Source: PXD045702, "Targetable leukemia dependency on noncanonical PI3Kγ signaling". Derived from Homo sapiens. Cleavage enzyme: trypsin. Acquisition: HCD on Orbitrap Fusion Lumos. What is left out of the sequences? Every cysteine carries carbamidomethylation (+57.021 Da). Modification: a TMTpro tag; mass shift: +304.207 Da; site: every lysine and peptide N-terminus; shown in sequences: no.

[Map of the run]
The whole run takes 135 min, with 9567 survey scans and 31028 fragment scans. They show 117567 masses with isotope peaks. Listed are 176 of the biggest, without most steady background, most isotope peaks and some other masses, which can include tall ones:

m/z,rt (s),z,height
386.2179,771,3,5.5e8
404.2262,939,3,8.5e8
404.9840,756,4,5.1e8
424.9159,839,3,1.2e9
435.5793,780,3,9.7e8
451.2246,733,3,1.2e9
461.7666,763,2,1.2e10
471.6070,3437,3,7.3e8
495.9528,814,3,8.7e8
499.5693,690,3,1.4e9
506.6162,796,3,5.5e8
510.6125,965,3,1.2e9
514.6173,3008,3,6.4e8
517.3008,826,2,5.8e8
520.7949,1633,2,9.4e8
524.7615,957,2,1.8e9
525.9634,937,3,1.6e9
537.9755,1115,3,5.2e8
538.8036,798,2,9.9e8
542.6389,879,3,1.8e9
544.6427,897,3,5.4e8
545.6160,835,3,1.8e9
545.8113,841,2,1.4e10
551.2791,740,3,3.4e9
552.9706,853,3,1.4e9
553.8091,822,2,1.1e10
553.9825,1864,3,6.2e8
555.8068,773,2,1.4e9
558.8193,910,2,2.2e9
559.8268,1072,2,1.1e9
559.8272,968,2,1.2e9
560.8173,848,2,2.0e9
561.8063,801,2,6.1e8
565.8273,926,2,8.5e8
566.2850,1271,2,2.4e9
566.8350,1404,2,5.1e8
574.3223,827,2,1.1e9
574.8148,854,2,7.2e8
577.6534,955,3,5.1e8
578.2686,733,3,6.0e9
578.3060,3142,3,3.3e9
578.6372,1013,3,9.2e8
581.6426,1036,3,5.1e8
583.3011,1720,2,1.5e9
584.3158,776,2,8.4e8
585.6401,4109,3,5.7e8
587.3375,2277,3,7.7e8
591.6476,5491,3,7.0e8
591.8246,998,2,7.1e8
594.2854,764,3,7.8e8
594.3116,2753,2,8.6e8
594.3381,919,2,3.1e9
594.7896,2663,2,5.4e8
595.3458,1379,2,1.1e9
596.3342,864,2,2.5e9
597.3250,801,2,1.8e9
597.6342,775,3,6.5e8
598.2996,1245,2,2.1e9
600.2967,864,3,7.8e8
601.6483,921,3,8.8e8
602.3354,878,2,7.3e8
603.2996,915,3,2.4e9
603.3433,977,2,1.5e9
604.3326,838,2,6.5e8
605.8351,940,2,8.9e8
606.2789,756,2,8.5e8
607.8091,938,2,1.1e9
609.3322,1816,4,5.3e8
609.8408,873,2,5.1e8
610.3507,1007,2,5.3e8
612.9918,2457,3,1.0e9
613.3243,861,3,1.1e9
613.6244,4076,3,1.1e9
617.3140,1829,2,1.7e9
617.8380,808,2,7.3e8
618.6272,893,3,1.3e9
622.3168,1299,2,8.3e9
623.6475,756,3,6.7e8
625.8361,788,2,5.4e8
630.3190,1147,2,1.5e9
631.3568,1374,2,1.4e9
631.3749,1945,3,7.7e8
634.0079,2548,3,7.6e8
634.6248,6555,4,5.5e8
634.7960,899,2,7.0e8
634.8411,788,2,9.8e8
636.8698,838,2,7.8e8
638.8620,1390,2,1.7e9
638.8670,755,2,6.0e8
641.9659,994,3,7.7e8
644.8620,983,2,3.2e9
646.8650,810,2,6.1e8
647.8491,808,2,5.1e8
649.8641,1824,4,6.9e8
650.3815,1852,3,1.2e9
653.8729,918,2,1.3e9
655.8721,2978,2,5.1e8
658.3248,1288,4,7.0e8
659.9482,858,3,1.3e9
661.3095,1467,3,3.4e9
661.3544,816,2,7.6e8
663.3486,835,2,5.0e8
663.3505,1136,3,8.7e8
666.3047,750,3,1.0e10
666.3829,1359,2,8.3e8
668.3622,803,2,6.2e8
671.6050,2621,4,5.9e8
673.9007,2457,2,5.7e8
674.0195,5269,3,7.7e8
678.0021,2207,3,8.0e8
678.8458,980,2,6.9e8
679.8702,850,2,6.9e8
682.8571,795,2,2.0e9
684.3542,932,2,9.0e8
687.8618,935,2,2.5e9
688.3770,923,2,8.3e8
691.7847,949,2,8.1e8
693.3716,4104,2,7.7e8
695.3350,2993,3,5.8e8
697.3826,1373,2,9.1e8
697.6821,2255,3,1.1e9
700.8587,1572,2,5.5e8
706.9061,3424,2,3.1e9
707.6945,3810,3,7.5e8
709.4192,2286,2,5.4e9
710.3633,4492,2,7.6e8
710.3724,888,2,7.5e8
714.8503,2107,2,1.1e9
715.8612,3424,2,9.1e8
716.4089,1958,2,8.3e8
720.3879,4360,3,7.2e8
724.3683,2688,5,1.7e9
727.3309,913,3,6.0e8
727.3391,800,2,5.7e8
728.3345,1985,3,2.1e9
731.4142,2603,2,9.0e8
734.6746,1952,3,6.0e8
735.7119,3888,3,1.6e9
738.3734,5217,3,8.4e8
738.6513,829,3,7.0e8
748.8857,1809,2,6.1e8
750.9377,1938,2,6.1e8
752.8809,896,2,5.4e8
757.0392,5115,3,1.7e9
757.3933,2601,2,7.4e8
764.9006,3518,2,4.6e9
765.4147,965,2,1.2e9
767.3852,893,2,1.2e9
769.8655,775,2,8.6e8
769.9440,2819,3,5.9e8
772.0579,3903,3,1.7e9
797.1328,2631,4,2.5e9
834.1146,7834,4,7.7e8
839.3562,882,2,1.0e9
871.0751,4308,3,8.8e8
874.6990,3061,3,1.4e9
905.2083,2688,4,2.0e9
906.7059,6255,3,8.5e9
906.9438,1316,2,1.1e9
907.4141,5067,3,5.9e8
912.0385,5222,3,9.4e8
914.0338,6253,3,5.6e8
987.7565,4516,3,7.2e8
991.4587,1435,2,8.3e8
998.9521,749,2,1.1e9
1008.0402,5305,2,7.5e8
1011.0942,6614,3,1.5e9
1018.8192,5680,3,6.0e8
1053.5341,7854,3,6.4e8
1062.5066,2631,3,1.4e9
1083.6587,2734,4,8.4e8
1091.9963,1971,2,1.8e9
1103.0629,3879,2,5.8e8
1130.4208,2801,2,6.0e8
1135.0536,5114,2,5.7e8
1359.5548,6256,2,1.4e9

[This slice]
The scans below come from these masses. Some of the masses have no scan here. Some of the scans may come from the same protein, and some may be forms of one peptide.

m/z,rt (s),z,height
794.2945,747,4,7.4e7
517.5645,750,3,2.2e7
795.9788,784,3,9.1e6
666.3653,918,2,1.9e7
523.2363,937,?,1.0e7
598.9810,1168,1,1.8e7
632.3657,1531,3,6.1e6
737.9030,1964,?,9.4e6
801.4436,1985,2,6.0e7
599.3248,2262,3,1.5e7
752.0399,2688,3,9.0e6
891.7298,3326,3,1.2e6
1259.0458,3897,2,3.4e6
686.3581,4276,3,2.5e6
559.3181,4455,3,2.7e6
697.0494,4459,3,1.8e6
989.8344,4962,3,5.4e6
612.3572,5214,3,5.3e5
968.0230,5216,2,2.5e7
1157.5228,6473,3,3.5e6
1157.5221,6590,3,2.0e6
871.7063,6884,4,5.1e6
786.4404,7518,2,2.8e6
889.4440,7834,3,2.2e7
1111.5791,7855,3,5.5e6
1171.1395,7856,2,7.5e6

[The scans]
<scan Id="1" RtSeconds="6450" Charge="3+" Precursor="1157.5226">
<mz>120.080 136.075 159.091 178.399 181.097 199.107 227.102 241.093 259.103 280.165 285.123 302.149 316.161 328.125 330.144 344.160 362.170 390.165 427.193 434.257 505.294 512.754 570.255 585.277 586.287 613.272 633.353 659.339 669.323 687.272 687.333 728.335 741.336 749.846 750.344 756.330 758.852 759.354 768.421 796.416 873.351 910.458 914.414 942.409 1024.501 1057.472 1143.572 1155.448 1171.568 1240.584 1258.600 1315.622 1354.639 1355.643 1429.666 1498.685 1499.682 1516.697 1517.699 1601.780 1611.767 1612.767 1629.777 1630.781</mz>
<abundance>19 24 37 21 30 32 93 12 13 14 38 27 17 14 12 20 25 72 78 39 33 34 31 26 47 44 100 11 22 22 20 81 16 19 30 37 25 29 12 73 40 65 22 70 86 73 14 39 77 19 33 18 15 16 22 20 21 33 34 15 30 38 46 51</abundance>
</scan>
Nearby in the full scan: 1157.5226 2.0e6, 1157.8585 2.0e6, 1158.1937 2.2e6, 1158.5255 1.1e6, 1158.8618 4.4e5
What each peak is: 302.15 y2; 728.34 y7; 1155.45 y10; 434.26 b1; 505.29 b2; 633.35 b3; 796.42 b4; 910.46 b5; 1024.50 b6; 1171.57 b7; 1258.60 b8; 1315.62 b9; 1429.67 b10; 1516.70 b11; 1629.78 b12; 613.27 y6-H2O; 1057.47 y10-H3PO4; 1354.64 y13-H3PO4; 1517.70 y14-H3PO4; 1240.58 b8-H2O; 1498.69 b11-H2O; 1499.68 b11-NH3; 1611.77 b12-H2O; 1612.77 b12-NH3; 768.42 a4; 1143.57 a7; 1601.78 a12; 181.10 int(PT-H2O); 199.11 int(PT); 227.10 int(PE); 241.09 int(SGN-H2O); 259.10 int(SGN); 344.16 int(YPT-H2O); 362.17 int(YPT); 390.17 int(PEY); 427.19 int(PGSGQ); 687.33 int(PEYPTV); 120.08 F immonium; 136.08 Y immonium; 159.09 W immonium; 1355.64 y13-H3PO4 M+1; 1630.78 b12 M+1
Possible identities:
#1 EAQYNNFSGNSLPEYPTVPS(+79.97)YPGSGQWP, 0.70
#2 EAQYNNFSGNSLPEYPTVPSYPGS(+79.97)GQWP, 0.30
Positional isomers that this scan does not fully resolve.

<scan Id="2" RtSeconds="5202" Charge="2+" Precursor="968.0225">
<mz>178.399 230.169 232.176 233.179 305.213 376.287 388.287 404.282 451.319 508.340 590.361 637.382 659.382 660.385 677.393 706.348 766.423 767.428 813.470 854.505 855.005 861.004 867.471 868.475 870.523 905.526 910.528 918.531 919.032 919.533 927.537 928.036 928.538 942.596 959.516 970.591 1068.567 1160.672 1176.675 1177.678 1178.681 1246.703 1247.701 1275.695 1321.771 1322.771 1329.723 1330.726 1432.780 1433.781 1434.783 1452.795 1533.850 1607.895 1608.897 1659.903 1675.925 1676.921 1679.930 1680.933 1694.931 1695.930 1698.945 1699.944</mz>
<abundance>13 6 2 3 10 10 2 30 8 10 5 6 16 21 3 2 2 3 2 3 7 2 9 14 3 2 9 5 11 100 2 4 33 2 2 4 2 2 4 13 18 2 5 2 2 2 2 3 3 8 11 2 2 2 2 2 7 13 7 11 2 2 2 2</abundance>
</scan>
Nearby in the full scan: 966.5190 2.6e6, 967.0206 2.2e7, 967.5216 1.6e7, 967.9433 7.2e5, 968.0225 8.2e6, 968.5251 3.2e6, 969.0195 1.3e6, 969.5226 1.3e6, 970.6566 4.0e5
What each peak is: 451.32 y1; 508.34 y2; 637.38 y3; 766.42 y4; 867.47 y5; 1176.68 y8; 404.28 b1; 590.36 b2; 659.38 b3-H3PO4; 376.29 a1; 305.21 cleaved tag; 660.39 b3-H3PO4 M+1; 767.43 y4 M+1; 868.48 y5 M+1; 1177.68 y8 M+1; 1178.68 y8 M+2
Possible identities:
#1 VWS(+79.97)PLVTEEGK isolated at M+2, 0.90

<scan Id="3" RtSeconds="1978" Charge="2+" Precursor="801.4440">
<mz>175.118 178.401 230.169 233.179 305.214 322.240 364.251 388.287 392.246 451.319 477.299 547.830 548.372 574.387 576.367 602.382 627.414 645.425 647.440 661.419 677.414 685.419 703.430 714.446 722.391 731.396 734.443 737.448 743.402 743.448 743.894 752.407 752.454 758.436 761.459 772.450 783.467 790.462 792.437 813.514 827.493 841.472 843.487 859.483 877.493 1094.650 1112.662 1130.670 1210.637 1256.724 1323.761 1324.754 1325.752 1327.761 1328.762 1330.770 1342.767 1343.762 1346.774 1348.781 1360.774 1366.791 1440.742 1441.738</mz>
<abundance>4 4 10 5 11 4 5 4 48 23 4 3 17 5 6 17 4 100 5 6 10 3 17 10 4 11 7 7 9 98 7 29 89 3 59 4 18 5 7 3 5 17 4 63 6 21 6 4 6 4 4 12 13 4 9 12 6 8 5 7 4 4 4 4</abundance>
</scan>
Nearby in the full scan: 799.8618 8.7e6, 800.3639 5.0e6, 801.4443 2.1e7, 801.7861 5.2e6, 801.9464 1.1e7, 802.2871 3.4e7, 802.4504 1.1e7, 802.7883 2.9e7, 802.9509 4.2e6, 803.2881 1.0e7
What each peak is: 451.32 y1; 548.37 y2; 645.43 y3; 1210.64 y8; 392.25 b1; 602.38 b3; 703.43 b4; 790.46 b5; 627.41 y3-H2O; 714.45 y4-H3PO4; 1112.66 y8-H3PO4; 685.42 b4-H2O; 772.45 b5-H2O; 859.48 b6-H3PO4; 364.25 a1; 574.39 a3; 752.45 parent-H3PO4^2; 792.44 parent-H2O^2; 305.21 cleaved tag
Possible identities:
#1 SPITSS(+79.97)PPK, 0.99

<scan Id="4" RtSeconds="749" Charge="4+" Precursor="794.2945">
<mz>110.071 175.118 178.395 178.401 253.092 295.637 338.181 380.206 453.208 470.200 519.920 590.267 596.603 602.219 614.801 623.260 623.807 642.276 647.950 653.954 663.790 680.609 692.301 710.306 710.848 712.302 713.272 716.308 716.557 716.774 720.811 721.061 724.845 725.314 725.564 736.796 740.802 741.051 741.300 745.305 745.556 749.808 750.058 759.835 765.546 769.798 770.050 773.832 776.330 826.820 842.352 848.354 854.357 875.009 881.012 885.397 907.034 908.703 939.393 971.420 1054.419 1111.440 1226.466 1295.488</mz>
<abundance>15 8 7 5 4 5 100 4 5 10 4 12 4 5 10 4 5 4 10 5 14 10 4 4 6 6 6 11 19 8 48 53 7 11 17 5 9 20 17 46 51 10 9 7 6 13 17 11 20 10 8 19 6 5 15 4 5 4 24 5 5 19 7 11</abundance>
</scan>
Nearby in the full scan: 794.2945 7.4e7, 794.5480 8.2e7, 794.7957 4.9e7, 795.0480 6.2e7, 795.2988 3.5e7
What each peak is: 175.12 y1; 338.18 y2; 453.21 y3; 590.27 y4; 295.64 y4^2; 776.33 y6; 939.39 y7; 470.20 y7^2; 1054.42 y8; 1111.44 y9; 1226.47 y10; 1295.49 y11-H3PO4; 716.77 y12-H3PO4^2; 826.82 y14-H3PO4^2; 380.21 b4-H3PO4^2; 663.79 b8-H3PO4^2; 692.30 b9-H3PO4^2; 773.83 b10-H3PO4^2; 769.80 parent-H3PO4^4; 110.07 H immonium; 770.05 parent-H3PO4^4 M+1
Possible identities:
#1 RNS(+79.97)DRS(+79.97)EDGYHS(+79.97)DGDYGEHDYR, 0.99

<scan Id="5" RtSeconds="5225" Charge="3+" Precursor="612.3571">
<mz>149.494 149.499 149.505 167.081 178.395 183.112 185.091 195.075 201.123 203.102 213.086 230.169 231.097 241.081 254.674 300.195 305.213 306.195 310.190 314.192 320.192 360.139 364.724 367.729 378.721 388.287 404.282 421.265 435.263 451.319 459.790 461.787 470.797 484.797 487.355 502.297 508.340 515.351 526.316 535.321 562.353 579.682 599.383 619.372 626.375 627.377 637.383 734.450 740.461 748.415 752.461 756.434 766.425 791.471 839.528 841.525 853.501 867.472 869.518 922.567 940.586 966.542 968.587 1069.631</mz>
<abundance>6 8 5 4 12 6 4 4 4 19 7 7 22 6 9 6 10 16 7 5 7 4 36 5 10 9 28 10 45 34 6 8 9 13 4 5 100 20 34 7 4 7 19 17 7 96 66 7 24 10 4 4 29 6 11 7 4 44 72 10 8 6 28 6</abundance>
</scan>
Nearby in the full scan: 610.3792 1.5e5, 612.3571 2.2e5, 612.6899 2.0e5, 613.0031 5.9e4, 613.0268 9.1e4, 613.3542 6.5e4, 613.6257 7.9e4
What each peak is: 451.32 y1; 508.34 y2; 254.67 y2^2; 637.38 y3; 766.43 y4; 867.47 y5; 966.54 y6; 404.28 b1; 756.43 b4; 869.52 b5; 968.59 b6; 1069.63 b7; 619.37 y3-H2O; 310.19 y3-H2O^2; 748.42 y4-H2O; 841.53 a5; 940.59 a6; 167.08 int(S(-18.01)P); 183.11 int(VT-H2O); 201.12 int(VT); 203.10 int(TE-CO); 213.09 int(TE-H2O); 231.10 int(TE); 360.14 int(TEE); 305.21 cleaved tag
Possible identities:
#1 VWS(-18.01)PLVTEEGK, 0.85

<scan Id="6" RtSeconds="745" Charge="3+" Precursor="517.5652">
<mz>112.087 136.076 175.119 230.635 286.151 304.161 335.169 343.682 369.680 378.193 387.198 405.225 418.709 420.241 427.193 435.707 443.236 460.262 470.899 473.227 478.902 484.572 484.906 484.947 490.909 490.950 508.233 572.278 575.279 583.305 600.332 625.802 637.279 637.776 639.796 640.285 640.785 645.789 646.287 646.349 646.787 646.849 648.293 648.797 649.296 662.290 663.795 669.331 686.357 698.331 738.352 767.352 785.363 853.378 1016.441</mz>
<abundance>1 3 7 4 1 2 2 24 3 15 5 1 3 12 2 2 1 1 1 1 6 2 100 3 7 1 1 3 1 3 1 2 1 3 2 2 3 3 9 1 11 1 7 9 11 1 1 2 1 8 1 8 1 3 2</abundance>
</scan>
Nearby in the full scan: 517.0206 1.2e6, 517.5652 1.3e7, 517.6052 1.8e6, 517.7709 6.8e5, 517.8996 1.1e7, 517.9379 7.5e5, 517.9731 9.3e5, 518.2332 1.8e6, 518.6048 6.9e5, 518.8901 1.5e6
What each peak is: 175.12 y1; 304.16 y2; 460.26 y3; 230.64 y3^2; 686.36 y5; 343.68 y5^2; 420.24 b1; 583.31 b2; 698.33 b3; 286.15 y2-H2O; 443.24 y3-NH3; 572.28 y4-NH3; 669.33 y5-NH3; 335.17 y5-NH3^2; 378.19 y6-H3PO4^2; 435.71 y7-H3PO4^2; 767.35 b4-H3PO4; 575.28 b7-H3PO4^2; 639.80 b8-H3PO4^2; 484.91 parent-H3PO4^3; 112.09 R-NH3 immonium; 136.08 Y immonium
Possible identities:
#1 DYDS(+79.97)PERER, 0.99

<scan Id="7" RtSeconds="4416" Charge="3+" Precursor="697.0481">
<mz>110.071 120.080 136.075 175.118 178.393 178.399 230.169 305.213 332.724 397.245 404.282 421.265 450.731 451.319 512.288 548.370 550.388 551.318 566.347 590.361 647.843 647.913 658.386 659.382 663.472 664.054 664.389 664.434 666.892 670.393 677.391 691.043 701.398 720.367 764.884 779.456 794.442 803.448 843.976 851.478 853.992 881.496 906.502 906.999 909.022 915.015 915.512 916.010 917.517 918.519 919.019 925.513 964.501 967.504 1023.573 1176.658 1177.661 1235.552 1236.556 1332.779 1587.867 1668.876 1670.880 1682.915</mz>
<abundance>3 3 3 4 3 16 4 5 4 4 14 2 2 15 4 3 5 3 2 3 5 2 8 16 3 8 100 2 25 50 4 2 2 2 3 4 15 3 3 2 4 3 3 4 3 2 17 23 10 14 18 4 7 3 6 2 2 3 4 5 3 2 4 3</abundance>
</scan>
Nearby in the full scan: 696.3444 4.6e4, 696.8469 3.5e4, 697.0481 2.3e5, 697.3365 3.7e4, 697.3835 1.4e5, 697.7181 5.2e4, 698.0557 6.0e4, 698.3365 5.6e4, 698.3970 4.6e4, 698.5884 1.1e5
What each peak is: 175.12 y1; 332.72 y3^2; 397.25 y4^2; 1023.57 y6; 512.29 y6^2; 1332.78 y9; 666.89 y9^2; 404.28 b1; 590.36 b2; 967.50 b5; 701.40 y10-H3PO4^2; 1587.87 y11-H3PO4; 794.44 y11-H3PO4^2; 659.38 b3-H3PO4; 909.02 b11-H3PO4^2; 664.39 parent-H3PO4^3; 691.04 parent-H2O^3; 305.21 cleaved tag
Possible identities:
#1 VWS(+79.97)PLVTEEGKR, 0.99

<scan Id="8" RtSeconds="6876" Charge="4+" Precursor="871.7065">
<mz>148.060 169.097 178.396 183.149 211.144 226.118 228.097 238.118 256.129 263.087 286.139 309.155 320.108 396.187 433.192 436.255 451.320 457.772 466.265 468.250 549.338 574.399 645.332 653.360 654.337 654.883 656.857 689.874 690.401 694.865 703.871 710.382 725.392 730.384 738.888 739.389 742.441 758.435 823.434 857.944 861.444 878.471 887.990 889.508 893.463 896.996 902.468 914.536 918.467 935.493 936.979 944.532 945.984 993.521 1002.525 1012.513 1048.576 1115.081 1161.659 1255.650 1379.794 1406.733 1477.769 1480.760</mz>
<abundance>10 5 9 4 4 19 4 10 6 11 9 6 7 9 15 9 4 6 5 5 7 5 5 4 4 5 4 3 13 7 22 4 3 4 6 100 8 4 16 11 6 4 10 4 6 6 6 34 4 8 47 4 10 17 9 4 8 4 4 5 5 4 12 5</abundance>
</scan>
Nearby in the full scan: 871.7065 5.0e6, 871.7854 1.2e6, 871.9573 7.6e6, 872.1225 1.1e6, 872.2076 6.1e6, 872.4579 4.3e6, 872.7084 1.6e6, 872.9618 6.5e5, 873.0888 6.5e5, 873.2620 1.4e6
What each peak is: 148.06 y1; 263.09 y2; 320.11 y3; 433.19 y4; 1255.65 y12; 1480.76 y14; 574.40 b2; 1012.51 b6; 654.34 b9^2; 1406.73 b10; 703.87 b10^2; 1477.77 b11; 739.39 b11^2; 823.43 b13^2; 902.47 b15^2; 945.98 b16^2; 1002.53 b17^2; 1115.08 b19^2; 914.54 b6-H3PO4; 457.77 b6-H3PO4^2; 645.33 b9-H2O^2; 654.88 b10-H3PO4^2; 694.87 b10-H2O^2; 1379.79 b11-H3PO4; 690.40 b11-H3PO4^2; 730.38 b11-H2O^2; 857.94 b14-H2O^2; 893.46 b15-H2O^2; 897.00 b16-H3PO4^2; 936.98 b16-H2O^2; 993.52 b17-H2O^2; 169.10 int(AP); 183.15 int(LP-CO); 211.14 int(LP); 226.12 int(PQ); 238.12 int(PAS-H2O); 256.13 int(PAS); 286.14 int(LGD); 436.26 int(LPQP); 466.27 int(PPTVA); 549.34 int(PQPIL); 653.36 int(PILSNQ)
Possible identities:
#1 IRPSSS(+79.97)PPTVAPASASLPQPILSNQGILGDE, 0.55
#2 IRPS(+79.97)SSPPTVAPASASLPQPILSNQGILGDE, 0.20
#3 IRPSS(+79.97)SPPTVAPASASLPQPILSNQGILGDE, 0.15
Positional isomers that this scan does not fully resolve.

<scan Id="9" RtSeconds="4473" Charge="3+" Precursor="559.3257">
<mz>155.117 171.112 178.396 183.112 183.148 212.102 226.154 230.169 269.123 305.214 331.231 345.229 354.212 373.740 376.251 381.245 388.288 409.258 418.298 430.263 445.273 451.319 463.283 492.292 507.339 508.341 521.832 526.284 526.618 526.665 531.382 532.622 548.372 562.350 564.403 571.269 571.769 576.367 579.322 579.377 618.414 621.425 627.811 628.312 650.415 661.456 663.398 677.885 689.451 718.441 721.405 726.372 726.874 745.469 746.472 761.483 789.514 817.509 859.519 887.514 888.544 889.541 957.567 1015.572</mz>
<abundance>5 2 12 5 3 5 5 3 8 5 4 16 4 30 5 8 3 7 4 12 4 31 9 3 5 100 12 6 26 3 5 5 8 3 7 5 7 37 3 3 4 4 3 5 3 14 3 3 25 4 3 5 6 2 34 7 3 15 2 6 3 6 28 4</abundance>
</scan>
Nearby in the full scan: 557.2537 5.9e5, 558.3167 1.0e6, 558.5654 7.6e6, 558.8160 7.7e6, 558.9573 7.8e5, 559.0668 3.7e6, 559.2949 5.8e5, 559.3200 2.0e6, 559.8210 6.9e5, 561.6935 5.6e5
What each peak is: 451.32 y1; 508.34 y2; 621.43 y3; 376.25 b1; 463.28 b2; 576.37 b3; 689.45 b4; 746.47 b5; 817.51 b6; 888.54 b7; 761.48 y5-H3PO4; 381.25 y5-H3PO4^2; 889.54 y7-H3PO4; 445.27 b2-H2O; 957.57 b8-H3PO4; 548.37 a3; 661.46 a4; 789.51 a6; 526.67 parent-H3PO4^3; 171.11 int(LG); 305.21 cleaved tag
Possible identities:
#1 ASILGAAS(+79.97)IGK, 0.99

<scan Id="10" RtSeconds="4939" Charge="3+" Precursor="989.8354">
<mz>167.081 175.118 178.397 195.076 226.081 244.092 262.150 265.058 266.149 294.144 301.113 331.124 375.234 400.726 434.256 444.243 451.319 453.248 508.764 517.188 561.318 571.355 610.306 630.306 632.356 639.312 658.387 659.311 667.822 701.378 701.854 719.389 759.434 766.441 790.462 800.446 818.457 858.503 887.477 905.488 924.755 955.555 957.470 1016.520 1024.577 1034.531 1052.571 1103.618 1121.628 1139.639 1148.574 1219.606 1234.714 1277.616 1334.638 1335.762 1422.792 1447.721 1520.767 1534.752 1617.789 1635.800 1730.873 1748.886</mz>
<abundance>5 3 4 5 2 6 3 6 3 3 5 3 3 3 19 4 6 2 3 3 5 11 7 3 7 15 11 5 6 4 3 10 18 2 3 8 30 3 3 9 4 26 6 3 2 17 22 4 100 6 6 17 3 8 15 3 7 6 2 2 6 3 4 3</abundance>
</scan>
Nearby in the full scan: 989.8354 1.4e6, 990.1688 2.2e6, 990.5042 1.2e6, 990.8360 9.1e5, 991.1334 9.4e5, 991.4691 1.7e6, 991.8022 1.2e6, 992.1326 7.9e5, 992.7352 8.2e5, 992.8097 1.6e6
What each peak is: 175.12 y1; 262.15 y2; 375.23 y3; 571.36 y5; 658.39 y6; 759.43 y7; 858.50 y8; 955.56 y9; 1219.61 y11; 610.31 y11^2; 1520.77 y14; 434.26 b1; 632.36 b3; 719.39 b4; 818.46 b5; 905.49 b6; 1034.53 b7; 1148.57 b8; 1277.62 b9; 1334.64 b10; 1447.72 b11; 1534.75 b12; 1635.80 b13; 1748.89 b14; 1024.58 y10-H3PO4; 1121.63 y11-H3PO4; 561.32 y11-H3PO4^2; 1234.71 y12-H3PO4; 1335.76 y13-H3PO4; 1422.79 y14-H3PO4; 701.38 b4-H2O; 800.45 b5-H2O; 887.48 b6-H2O; 1016.52 b7-H2O; 1617.79 b13-H2O; 1730.87 b14-H2O; 790.46 a5; 226.08 int(EN-H2O); 244.09 int(EN); 265.06 int(PS(+79.97)); 301.11 int(NEG); 331.12 int(SEN)
Possible identities:
#1 EPTSVSENEGISTIPS(+79.97)PVTSPVLSR, 0.99

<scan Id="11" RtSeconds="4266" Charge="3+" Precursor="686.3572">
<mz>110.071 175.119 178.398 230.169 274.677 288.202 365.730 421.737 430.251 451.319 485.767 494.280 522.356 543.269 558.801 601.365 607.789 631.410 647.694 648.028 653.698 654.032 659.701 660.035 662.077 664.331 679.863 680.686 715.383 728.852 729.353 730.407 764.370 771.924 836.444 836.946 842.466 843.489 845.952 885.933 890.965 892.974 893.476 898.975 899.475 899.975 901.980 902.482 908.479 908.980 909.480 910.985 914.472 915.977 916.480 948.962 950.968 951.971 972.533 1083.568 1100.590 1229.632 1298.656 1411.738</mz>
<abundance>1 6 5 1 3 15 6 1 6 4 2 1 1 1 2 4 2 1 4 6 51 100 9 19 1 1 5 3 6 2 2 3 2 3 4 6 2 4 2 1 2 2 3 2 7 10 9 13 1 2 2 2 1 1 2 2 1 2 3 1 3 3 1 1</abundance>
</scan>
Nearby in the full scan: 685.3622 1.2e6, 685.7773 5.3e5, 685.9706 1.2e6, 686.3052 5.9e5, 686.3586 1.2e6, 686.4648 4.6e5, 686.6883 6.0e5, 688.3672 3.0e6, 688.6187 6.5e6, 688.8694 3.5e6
What each peak is: 175.12 y1; 288.20 y2; 601.37 y5; 730.41 y6; 843.49 y7; 972.53 y8; 1100.59 y9; 1229.63 y10; 274.68 b2^2; 543.27 b6^2; 607.79 b7^2; 664.33 b8^2; 728.85 b9^2; 764.37 b10^2; 1083.57 y9-NH3; 1298.66 y11-H3PO4; 1411.74 y12-H3PO4; 365.73 b4-H3PO4^2; 430.25 b5-H3PO4^2; 494.28 b6-H3PO4^2; 558.80 b7-H3PO4^2; 679.86 b9-H3PO4^2; 715.38 b10-H3PO4^2; 771.92 b11-H3PO4^2; 836.44 b12-H3PO4^2; 653.70 parent-H3PO4^3; 680.69 parent-NH3^3; 654.03 parent-H3PO4^3 M+1; 729.35 b9^2 M+1; 836.95 b12-H3PO4^2 M+1
Possible identities:
#1 SRLS(+79.97)EQELEALELR, 0.99

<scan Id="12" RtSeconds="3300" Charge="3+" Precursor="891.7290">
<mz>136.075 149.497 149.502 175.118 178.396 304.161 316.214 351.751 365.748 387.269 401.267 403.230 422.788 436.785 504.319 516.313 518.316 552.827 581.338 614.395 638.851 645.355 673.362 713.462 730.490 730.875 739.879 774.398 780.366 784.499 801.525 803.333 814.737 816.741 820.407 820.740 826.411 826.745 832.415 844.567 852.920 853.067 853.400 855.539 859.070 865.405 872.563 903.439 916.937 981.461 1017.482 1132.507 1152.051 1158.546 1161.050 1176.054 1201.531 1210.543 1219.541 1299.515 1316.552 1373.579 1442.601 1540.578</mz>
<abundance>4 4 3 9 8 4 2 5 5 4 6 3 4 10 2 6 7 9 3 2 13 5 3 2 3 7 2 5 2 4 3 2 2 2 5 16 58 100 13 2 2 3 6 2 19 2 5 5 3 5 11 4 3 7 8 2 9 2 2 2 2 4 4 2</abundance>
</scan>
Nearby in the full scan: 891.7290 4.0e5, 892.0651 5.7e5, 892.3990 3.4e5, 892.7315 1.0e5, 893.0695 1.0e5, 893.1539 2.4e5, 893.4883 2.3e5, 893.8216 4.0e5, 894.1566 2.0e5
What each peak is: 175.12 y1; 304.16 y2; 403.23 y3; 516.31 y4; 645.36 y5; 774.40 y6; 903.44 y7; 1017.48 y8; 1132.51 y9; 1299.52 y10; 316.21 b3^2; 730.49 b4; 365.75 b4^2; 801.53 b5; 401.27 b5^2; 872.56 b6; 436.79 b6^2; 518.32 b7^2; 1201.53 y10-H3PO4; 1316.55 y11-H3PO4; 1373.58 y12-H3PO4; 1540.58 y13-H3PO4; 614.40 b3-NH3; 713.46 b4-NH3; 784.50 b5-NH3; 855.54 b6-NH3; 552.83 b8-H3PO4^2; 581.34 b9-H3PO4^2; 638.85 b10-H3PO4^2; 844.57 a6; 859.07 parent-H3PO4^3; 136.08 Y immonium
Possible identities:
#1 RGLVAAYS(+79.97)GDS(+79.97)DNEEELVER, 0.99

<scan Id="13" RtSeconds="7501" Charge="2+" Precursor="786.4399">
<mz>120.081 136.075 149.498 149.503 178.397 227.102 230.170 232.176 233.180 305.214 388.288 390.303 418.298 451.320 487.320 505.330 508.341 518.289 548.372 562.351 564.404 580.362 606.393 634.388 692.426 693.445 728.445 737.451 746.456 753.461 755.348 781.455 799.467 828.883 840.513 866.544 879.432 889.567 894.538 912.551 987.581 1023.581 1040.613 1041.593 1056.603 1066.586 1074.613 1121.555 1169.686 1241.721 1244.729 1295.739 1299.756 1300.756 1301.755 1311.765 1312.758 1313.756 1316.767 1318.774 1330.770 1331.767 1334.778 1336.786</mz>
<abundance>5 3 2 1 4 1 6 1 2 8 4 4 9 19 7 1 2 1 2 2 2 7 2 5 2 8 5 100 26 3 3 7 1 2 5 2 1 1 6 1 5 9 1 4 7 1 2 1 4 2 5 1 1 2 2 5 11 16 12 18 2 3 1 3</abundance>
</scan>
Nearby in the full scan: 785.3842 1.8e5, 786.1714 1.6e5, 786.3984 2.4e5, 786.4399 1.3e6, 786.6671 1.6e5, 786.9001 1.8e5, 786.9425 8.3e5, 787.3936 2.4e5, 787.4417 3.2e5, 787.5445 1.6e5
What each peak is: 451.32 y1; 580.36 y2; 693.45 y3; 840.51 y4; 987.58 y5; 418.30 b1; 879.43 b4; 1121.56 b6; 562.35 y2-H2O; 1056.60 y6-H3PO4; 487.32 b2-H3PO4; 634.39 b3-H3PO4; 781.46 b4-H3PO4; 894.54 b5-H3PO4; 1023.58 b6-H3PO4; 390.30 a1; 737.45 parent-H3PO4^2; 120.08 F immonium; 305.21 cleaved tag
Possible identities:
#1 IS(+79.97)FFLEK, 0.99

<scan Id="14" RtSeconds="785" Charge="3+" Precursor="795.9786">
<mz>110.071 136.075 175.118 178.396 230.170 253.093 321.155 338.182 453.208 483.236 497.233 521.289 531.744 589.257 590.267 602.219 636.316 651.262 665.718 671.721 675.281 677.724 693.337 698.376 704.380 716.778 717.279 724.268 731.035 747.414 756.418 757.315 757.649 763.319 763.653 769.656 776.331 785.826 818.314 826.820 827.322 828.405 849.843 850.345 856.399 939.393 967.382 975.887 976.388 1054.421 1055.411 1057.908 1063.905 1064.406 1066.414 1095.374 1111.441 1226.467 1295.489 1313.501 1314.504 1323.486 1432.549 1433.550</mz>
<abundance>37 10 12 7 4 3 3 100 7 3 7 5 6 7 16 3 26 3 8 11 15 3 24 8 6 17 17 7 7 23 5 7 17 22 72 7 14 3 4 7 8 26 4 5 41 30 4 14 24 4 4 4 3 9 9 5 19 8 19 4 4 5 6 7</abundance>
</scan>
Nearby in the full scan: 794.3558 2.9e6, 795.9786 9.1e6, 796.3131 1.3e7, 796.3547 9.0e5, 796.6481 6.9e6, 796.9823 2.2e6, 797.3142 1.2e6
Compared with scan 4, this peptide measures about 788.23 Da lighter. Recurring here: scan 4's y2, y3, y4, y6, y7, y8, y9 and y10.
What each peak is: 175.12 y1; 338.18 y2; 453.21 y3; 590.27 y4; 776.33 y6; 939.39 y7; 1054.42 y8; 1111.44 y9; 1226.47 y10; 521.29 b2; 636.32 b3; 693.34 b4; 856.40 b5; 497.23 b6^2; 724.27 b10^2; 321.16 y2-NH3; 1295.49 y11-H3PO4; 1432.55 y12-H3PO4; 716.78 y12-H3PO4^2; 826.82 y14-H3PO4^2; 531.74 b7-H3PO4^2; 589.26 b8-H3PO4^2; 1314.50 b9-H2O; 675.28 b10-H3PO4^2; 849.84 b13-H3PO4^2; 975.89 b15-H3PO4^2; 828.41 a5; 763.32 parent-H3PO4^3; 253.09 int(HD); 110.07 H immonium; 136.08 Y immonium; 717.28 y12-H3PO4^2 M+1; 827.32 y14-H3PO4^2 M+1; 850.35 b13-H3PO4^2 M+1; 976.39 b15-H3PO4^2 M+1; 1433.55 y12-H3PO4 M+1
Possible identities:
#1 SEDGYHS(+79.97)DGDYGEHDYR, 0.99

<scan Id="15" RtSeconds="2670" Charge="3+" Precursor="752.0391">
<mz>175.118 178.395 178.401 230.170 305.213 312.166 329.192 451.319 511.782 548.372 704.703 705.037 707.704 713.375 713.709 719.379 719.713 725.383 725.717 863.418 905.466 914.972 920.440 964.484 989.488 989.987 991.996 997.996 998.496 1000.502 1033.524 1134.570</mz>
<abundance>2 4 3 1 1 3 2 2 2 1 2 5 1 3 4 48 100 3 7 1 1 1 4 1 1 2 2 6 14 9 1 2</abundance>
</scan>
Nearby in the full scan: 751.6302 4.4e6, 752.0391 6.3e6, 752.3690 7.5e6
What each peak is: 175.12 y1; 329.19 y3; 863.42 y9; 920.44 y10; 1033.52 y11; 1134.57 y12; 312.17 y3-NH3; 511.78 b6-H3PO4^2; 719.38 parent-H3PO4^3; 305.21 cleaved tag; 719.71 parent-H3PO4^3 M+1
Possible identities:
#1 S(+79.97)YSRLETLGSASTSTPGR, 0.50
#2 SYS(+79.97)RLETLGSASTSTPGR, 0.35
Positional isomers that this scan does not fully resolve.

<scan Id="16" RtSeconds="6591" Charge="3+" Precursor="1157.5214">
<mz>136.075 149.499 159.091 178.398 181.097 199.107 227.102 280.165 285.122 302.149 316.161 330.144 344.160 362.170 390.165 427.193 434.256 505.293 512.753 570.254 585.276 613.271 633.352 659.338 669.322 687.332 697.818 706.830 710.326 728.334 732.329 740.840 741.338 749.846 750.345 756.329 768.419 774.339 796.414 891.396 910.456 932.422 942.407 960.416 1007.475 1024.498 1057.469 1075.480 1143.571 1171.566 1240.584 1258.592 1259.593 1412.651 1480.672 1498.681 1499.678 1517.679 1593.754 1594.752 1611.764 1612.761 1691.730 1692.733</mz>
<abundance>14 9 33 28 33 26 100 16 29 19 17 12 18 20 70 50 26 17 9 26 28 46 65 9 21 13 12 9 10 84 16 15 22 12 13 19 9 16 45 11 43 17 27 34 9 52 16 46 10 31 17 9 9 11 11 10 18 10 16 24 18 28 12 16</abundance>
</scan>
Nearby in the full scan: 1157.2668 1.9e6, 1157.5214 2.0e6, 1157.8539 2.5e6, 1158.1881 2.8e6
What each peak is: 302.15 y2; 728.33 y7; 891.40 y8; 1075.48 y10; 434.26 b1; 505.29 b2; 633.35 b3; 796.41 b4; 910.46 b5; 1024.50 b6; 1171.57 b7; 1258.59 b8; 613.27 y6-H2O; 710.33 y7-H2O; 960.42 y9-H2O; 1057.47 y10-H2O; 1007.48 b6-NH3; 1240.58 b8-H2O; 1498.68 b11-H3PO4; 1611.76 b12-H3PO4; 1691.73 b12-H2O; 768.42 a4; 1143.57 a7; 181.10 int(PT-H2O); 199.11 int(PT); 227.10 int(PE); 344.16 int(YPT-H2O); 362.17 int(YPT); 390.17 int(PEY); 427.19 int(PGSGQ); 687.33 int(PEYPTV); 136.08 Y immonium; 159.09 W immonium; 1259.59 b8 M+1; 1499.68 b11-H3PO4 M+1; 1612.76 b12-H3PO4 M+1; 1692.73 b12-H2O M+1
Possible identities:
#1 EAQYNNFSGNS(+79.97)LPEYPTVPSYPGSGQWP, 0.85
#2 EAQYNNFS(+79.97)GNSLPEYPTVPSYPGSGQWP, 0.10
Positional isomers that this scan does not fully resolve.

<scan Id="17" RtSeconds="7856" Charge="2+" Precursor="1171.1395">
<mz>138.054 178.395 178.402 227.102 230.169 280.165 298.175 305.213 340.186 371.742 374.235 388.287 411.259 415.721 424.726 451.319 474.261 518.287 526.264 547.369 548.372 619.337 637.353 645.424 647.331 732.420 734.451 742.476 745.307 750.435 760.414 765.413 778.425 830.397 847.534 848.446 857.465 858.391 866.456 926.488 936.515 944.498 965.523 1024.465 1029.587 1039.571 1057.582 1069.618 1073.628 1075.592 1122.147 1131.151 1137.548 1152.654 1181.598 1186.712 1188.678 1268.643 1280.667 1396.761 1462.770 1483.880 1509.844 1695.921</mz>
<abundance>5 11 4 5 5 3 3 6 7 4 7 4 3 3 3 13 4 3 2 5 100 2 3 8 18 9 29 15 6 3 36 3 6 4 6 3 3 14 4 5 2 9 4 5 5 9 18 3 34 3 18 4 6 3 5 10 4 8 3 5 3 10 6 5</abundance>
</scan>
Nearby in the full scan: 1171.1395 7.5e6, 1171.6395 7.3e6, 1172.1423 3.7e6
What each peak is: 451.32 y1; 548.37 y2; 734.45 y3; 847.53 y4; 1073.63 y6; 1186.71 y7; 1483.88 y10; 745.31 b4; 858.39 b5; 1268.64 b9; 518.29 b3-H3PO4; 647.33 b4-H3PO4; 760.41 b5-H3PO4; 857.47 b6-H3PO4; 944.50 b7-H3PO4; 1024.47 b7-H2O; 1057.58 b8-H3PO4; 1137.55 b8-H2O; 1396.76 b11-H3PO4; 1509.84 b12-H3PO4; 1695.92 b13-H3PO4; 830.40 a5; 1122.15 parent-H3PO4^2; 227.10 int(PE); 280.17 int(LPS-H2O); 298.18 int(LPS); 340.19 int(ELP); 411.26 int(LPSI); 526.26 int(PEIW); 637.35 int(PSILPE); 305.21 cleaved tag
Possible identities:
#1 S(+79.97)GSELPSILPEIWPK, 0.75
#2 SGS(+79.97)ELPSILPEIWPK, 0.25
Positional isomers that this scan does not fully resolve.

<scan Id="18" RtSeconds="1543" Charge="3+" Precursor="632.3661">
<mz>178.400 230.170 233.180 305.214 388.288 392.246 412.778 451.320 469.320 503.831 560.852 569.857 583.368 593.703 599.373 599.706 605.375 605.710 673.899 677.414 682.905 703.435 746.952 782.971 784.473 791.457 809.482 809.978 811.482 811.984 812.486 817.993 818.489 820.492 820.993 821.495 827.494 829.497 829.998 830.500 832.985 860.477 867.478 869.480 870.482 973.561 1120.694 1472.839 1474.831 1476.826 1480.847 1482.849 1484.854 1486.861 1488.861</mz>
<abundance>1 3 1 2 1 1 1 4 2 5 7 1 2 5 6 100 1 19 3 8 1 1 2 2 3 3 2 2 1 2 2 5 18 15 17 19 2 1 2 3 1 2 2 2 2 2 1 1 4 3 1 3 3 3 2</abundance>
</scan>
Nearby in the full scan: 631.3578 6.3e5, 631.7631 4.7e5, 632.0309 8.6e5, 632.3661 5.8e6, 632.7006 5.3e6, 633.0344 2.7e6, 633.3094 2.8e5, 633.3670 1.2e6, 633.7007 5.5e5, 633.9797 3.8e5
What each peak is: 451.32 y1; 677.41 y3; 791.46 y4; 392.25 b1; 412.78 b2^2; 469.32 b3^2; 860.48 y5-H3PO4; 973.56 y6-H3PO4; 703.44 y7-H3PO4^2; 503.83 b4-H3PO4^2; 1120.69 b5-H3PO4; 560.85 b5-H3PO4^2; 673.90 b7-H3PO4^2; 599.71 parent-H3PO4^3; 305.21 cleaved tag
Possible identities:
#1 SKLS(+79.97)NPEK, 0.99

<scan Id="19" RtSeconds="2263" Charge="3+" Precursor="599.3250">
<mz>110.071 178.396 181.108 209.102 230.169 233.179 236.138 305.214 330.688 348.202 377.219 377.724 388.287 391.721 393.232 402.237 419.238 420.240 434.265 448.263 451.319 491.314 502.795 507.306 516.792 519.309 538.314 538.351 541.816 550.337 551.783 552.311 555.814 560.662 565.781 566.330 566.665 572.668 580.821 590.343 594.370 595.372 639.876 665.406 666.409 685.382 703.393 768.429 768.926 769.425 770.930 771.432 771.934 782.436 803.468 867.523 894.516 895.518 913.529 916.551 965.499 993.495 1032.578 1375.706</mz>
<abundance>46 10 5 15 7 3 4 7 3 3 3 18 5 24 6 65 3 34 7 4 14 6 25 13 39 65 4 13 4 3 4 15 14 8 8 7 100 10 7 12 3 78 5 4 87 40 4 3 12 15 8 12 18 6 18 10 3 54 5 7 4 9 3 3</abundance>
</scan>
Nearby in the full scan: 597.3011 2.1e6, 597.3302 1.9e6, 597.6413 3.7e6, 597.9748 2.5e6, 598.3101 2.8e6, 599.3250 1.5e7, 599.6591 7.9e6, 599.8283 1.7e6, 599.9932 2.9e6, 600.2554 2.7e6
What each peak is: 451.32 y1; 538.35 y2; 595.37 y3; 666.41 y4; 803.47 y5; 402.24 y5^2; 916.55 y6; 507.31 y7^2; 420.24 b1; 519.31 b2; 993.50 b6; 565.78 b7^2; 393.23 y5-H2O^2; 541.82 y8-H3PO4^2; 590.34 y9-H3PO4^2; 639.88 y10-H3PO4^2; 685.38 b4-H3PO4; 782.44 b5-H3PO4; 895.52 b6-H3PO4; 1032.58 b7-H3PO4; 516.79 b7-H3PO4^2; 552.31 b8-H3PO4^2; 580.82 b9-H3PO4^2; 491.31 a2; 965.50 a6; 566.67 parent-H3PO4^3; 181.11 int(HA-CO); 209.10 int(HA); 348.20 int(PLH); 419.24 int(PLHA); 110.07 H immonium; 305.21 cleaved tag
Possible identities:
#1 DVPS(+79.97)PLHAGSK, 0.99

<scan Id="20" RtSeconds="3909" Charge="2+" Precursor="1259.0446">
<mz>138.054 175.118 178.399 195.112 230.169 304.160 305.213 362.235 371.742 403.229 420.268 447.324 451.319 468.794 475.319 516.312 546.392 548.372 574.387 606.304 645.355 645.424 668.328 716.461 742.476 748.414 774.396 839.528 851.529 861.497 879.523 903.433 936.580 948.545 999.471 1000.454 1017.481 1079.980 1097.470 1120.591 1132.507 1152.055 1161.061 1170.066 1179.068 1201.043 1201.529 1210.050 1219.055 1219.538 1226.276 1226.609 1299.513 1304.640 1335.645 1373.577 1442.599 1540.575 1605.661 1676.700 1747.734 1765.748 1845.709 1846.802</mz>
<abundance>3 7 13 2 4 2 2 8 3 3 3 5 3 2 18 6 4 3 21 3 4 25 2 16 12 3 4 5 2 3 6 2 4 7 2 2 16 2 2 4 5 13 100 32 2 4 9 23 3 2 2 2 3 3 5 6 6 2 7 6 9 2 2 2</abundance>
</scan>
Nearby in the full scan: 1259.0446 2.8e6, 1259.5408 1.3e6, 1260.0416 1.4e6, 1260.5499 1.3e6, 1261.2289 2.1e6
Against scan 12, this peptide measures about 156.09 Da lighter. The peaks in common include scan 12's y3, y4, y5, y6, y7, y8, y9 and y10. Moved by the same mass: scan 12's b4 to 574.39 (b3 here), b5 to 645.42 (b4 here), b6 to 716.46 (b5 here).
What each peak is: 175.12 y1; 304.16 y2; 403.23 y3; 516.31 y4; 645.36 y5; 774.40 y6; 903.43 y7; 1017.48 y8; 1132.51 y9; 1299.51 y10; 362.24 b1; 475.32 b2; 574.39 b3; 645.42 b4; 716.46 b5; 879.52 b6; 999.47 y8-H2O; 1000.45 y8-NH3; 1201.53 y10-H3PO4; 1373.58 y12-H3PO4; 1540.58 y13-H3PO4; 1845.71 y16-H3PO4; 948.55 b7-H3PO4; 1120.59 b9-H3PO4; 447.32 a2; 546.39 a3; 851.53 a6; 1210.05 parent-H3PO4^2; 305.21 cleaved tag
Possible identities:
#1 GLVAAYS(+79.97)GDS(+79.97)DNEEELVER, 0.99

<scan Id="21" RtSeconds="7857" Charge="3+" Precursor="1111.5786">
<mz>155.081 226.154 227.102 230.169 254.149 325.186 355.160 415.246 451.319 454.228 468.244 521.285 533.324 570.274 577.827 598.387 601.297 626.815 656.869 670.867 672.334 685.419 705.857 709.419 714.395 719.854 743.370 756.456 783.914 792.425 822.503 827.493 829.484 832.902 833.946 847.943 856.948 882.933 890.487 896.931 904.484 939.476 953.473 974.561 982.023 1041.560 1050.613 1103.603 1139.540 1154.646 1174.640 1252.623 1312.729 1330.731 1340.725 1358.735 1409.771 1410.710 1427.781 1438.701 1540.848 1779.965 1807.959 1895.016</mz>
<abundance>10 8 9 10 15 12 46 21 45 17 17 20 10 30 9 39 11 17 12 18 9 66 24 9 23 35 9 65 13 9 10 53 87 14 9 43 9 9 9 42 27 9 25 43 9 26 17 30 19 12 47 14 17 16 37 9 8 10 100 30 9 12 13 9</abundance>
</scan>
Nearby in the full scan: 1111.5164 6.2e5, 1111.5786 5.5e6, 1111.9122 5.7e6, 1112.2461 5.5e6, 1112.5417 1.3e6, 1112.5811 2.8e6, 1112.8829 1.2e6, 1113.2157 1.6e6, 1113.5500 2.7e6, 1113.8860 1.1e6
What each peak is: 451.32 y1; 598.39 y2; 685.42 y3; 756.46 y4; 827.49 y5; 974.56 y6; 1103.60 y7; 1174.64 y8; 1330.73 y10; 1427.78 y11; 714.40 y11^2; 1895.02 y15; 533.32 b2; 1139.54 b7; 570.27 b7^2; 1252.62 b8; 626.82 b8^2; 1438.70 b9; 719.85 b9^2; 832.90 b11^2; 896.93 b12^2; 953.47 b13^2; 1312.73 y10-H2O; 656.87 y10-H2O^2; 1409.77 y11-H2O; 1779.97 y14-H2O; 890.49 y14-H2O^2; 829.48 b5-H3PO4; 415.25 b5-H3PO4^2; 1041.56 b7-H3PO4; 521.29 b7-H3PO4^2; 1154.65 b8-H3PO4; 577.83 b8-H3PO4^2; 1340.73 b9-H3PO4; 670.87 b9-H3PO4^2; 783.91 b11-H3PO4^2; 847.94 b12-H3PO4^2; 1807.96 b13-H3PO4; 904.48 b13-H3PO4^2; 1410.71 a9; 155.08 int(PG); 227.10 int(PE); 254.15 int(PGV); 325.19 int(PGVA); 355.16 int(PEQ); 454.23 int(PGVAE); 468.24 int(PEQL); 601.30 int(PGVAEF)
Possible identities:
#1 LDRAS(+79.97)PDLWPEQLPGVAEFAASFK, 0.99

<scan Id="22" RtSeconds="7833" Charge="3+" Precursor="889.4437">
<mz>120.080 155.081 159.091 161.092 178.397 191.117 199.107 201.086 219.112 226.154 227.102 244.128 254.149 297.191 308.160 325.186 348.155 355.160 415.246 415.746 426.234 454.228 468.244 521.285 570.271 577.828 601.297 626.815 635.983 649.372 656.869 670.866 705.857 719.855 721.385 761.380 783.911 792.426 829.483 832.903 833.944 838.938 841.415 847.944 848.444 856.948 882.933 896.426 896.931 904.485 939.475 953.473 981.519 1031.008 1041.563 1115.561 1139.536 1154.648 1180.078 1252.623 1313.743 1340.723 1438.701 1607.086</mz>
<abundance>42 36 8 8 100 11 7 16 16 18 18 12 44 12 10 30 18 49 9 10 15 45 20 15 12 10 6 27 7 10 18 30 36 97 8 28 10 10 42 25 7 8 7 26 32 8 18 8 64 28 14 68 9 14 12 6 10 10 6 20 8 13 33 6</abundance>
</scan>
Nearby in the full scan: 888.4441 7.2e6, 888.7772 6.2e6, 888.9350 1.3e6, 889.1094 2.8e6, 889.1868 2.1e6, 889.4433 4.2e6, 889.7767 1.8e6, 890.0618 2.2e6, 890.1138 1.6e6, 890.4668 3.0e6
Relative to scan 21, the neutral mass is about 666.40 Da lighter. Shared peaks include that scan's b7^2, b8, b8^2, b9, b9^2, b11^2, b12^2 and b13^2. Shifted by that mass: scan 21's y5 to 161.09 (y2 here), y6 to 308.16 (y3 here), y11 to 761.38 (y8 here).
What each peak is: 161.09 y2; 308.16 y3; 761.38 y8; 1139.54 b7; 570.27 b7^2; 1252.62 b8; 626.82 b8^2; 1438.70 b9; 719.86 b9^2; 832.90 b11^2; 896.93 b12^2; 953.47 b13^2; 1115.56 b17^2; 1180.08 b18^2; 829.48 b5-H3PO4; 415.25 b5-H3PO4^2; 1041.56 b7-H3PO4; 521.29 b7-H3PO4^2; 1154.65 b8-H3PO4; 577.83 b8-H3PO4^2; 1340.72 b9-H3PO4; 670.87 b9-H3PO4^2; 783.91 b11-H3PO4^2; 847.94 b12-H3PO4^2; 904.49 b13-H3PO4^2; 981.52 b15-H3PO4^2; 155.08 int(PG); 191.12 int(FA-CO); 199.11 int(PE-CO); 201.09 int(AE); 219.11 int(FA); 227.10 int(PE); 254.15 int(PGV); 325.19 int(PGVA); 348.16 int(AEF); 355.16 int(PEQ); 454.23 int(PGVAE); 468.24 int(PEQL); 601.30 int(PGVAEF); 120.08 F immonium; 159.09 W immonium; 415.75 b5-H3PO4^2 M+1; 848.44 b12-H3PO4^2 M+1
Possible identities:
#1 LDRAS(+79.97)PDLWPEQLPGVAEFAA, 0.99

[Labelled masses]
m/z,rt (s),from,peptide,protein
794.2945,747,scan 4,RNS(+79.97)DRS(+79.97)EDGYHS(+79.97)DGDYGEHDYR,RBM5
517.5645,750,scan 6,DYDS(+79.97)PERER,RBM5
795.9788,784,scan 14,SEDGYHS(+79.97)DGDYGEHDYR,RBM5
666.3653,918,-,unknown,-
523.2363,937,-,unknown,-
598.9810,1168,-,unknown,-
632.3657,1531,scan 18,SKLS(+79.97)NPEK,NISCH (or a close relative)
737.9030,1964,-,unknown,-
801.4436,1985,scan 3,SPITSS(+79.97)PPK,LIN52
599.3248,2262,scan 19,DVPS(+79.97)PLHAGSK,MARF1
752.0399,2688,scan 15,S(+79.97)YSRLETLGSASTSTPGR (site uncertain),CDCA5
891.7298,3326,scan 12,RGLVAAYS(+79.97)GDS(+79.97)DNEEELVER,RBM5
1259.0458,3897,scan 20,GLVAAYS(+79.97)GDS(+79.97)DNEEELVER,RBM5
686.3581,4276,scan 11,SRLS(+79.97)EQELEALELR,RBM5
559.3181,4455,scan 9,ASILGAAS(+79.97)IGK,DDHD1
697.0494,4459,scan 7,VWS(+79.97)PLVTEEGKR,PDLIM1
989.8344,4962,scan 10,EPTSVSENEGISTIPS(+79.97)PVTSPVLSR,DDHD1
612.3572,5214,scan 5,VWS(-18.01)PLVTEEGK,PDLIM1
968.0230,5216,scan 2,VWS(+79.97)PLVTEEGK isolated at M+2,PDLIM1
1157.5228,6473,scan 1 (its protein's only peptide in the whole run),EAQYNNFSGNSLPEYPTVPS(+79.97)YPGSGQWP (site uncertain),SCAMP4 (rests on one peptide)
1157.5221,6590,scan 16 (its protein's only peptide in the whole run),EAQYNNFSGNS(+79.97)LPEYPTVPSYPGSGQWP (site uncertain),SCAMP4 (rests on one peptide)
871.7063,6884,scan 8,IRPSSS(+79.97)PPTVAPASASLPQPILSNQGILGDE (site uncertain),NISCH
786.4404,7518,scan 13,IS(+79.97)FFLEK,CDCA5
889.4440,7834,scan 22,LDRAS(+79.97)PDLWPEQLPGVAEFAA,LIN52
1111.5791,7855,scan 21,LDRAS(+79.97)PDLWPEQLPGVAEFAASFK,LIN52
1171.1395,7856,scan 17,S(+79.97)GSELPSILPEIWPK (site uncertain),CDCA5

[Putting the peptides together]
- Scans 2, 5 and 7: 2 peptides of PDZ and LIM domain protein 1 (PDLIM1, O00151). These scans cover residues 88-99 of its 329 residues.
- Scans 3, 21 and 22: 3 peptides of Protein lin-52 homolog (LIN52, Q52LA3). These scans cover residues 24-56 of its 116 residues.
- Scans 4, 6, 11, 12, 14 and 20: 6 peptides of RNA-binding protein 5 (RBM5, P52756). These scans cover residues 56-64, 67-88, 614-633 and 682-695 of its 815 residues.
- Scans 8 and 18: 2 peptides of Isoform 4 of Nischarin (NISCH, Q9Y2I1-4). These scans cover residues 464-471 and 485-515 of its 515 residues. 1 of the peptides could also come from a close relative.
- Scans 9 and 10: 2 peptides of Phospholipase DDHD1 (DDHD1, Q8NEL9). These scans cover residues 708-732 and 745-755 of its 900 residues.
- Scans 13, 15 and 17: 3 peptides of Sororin (CDCA5, Q96FF9). These scans cover residues 33-47, 82-88 and 145-162 of its 252 residues.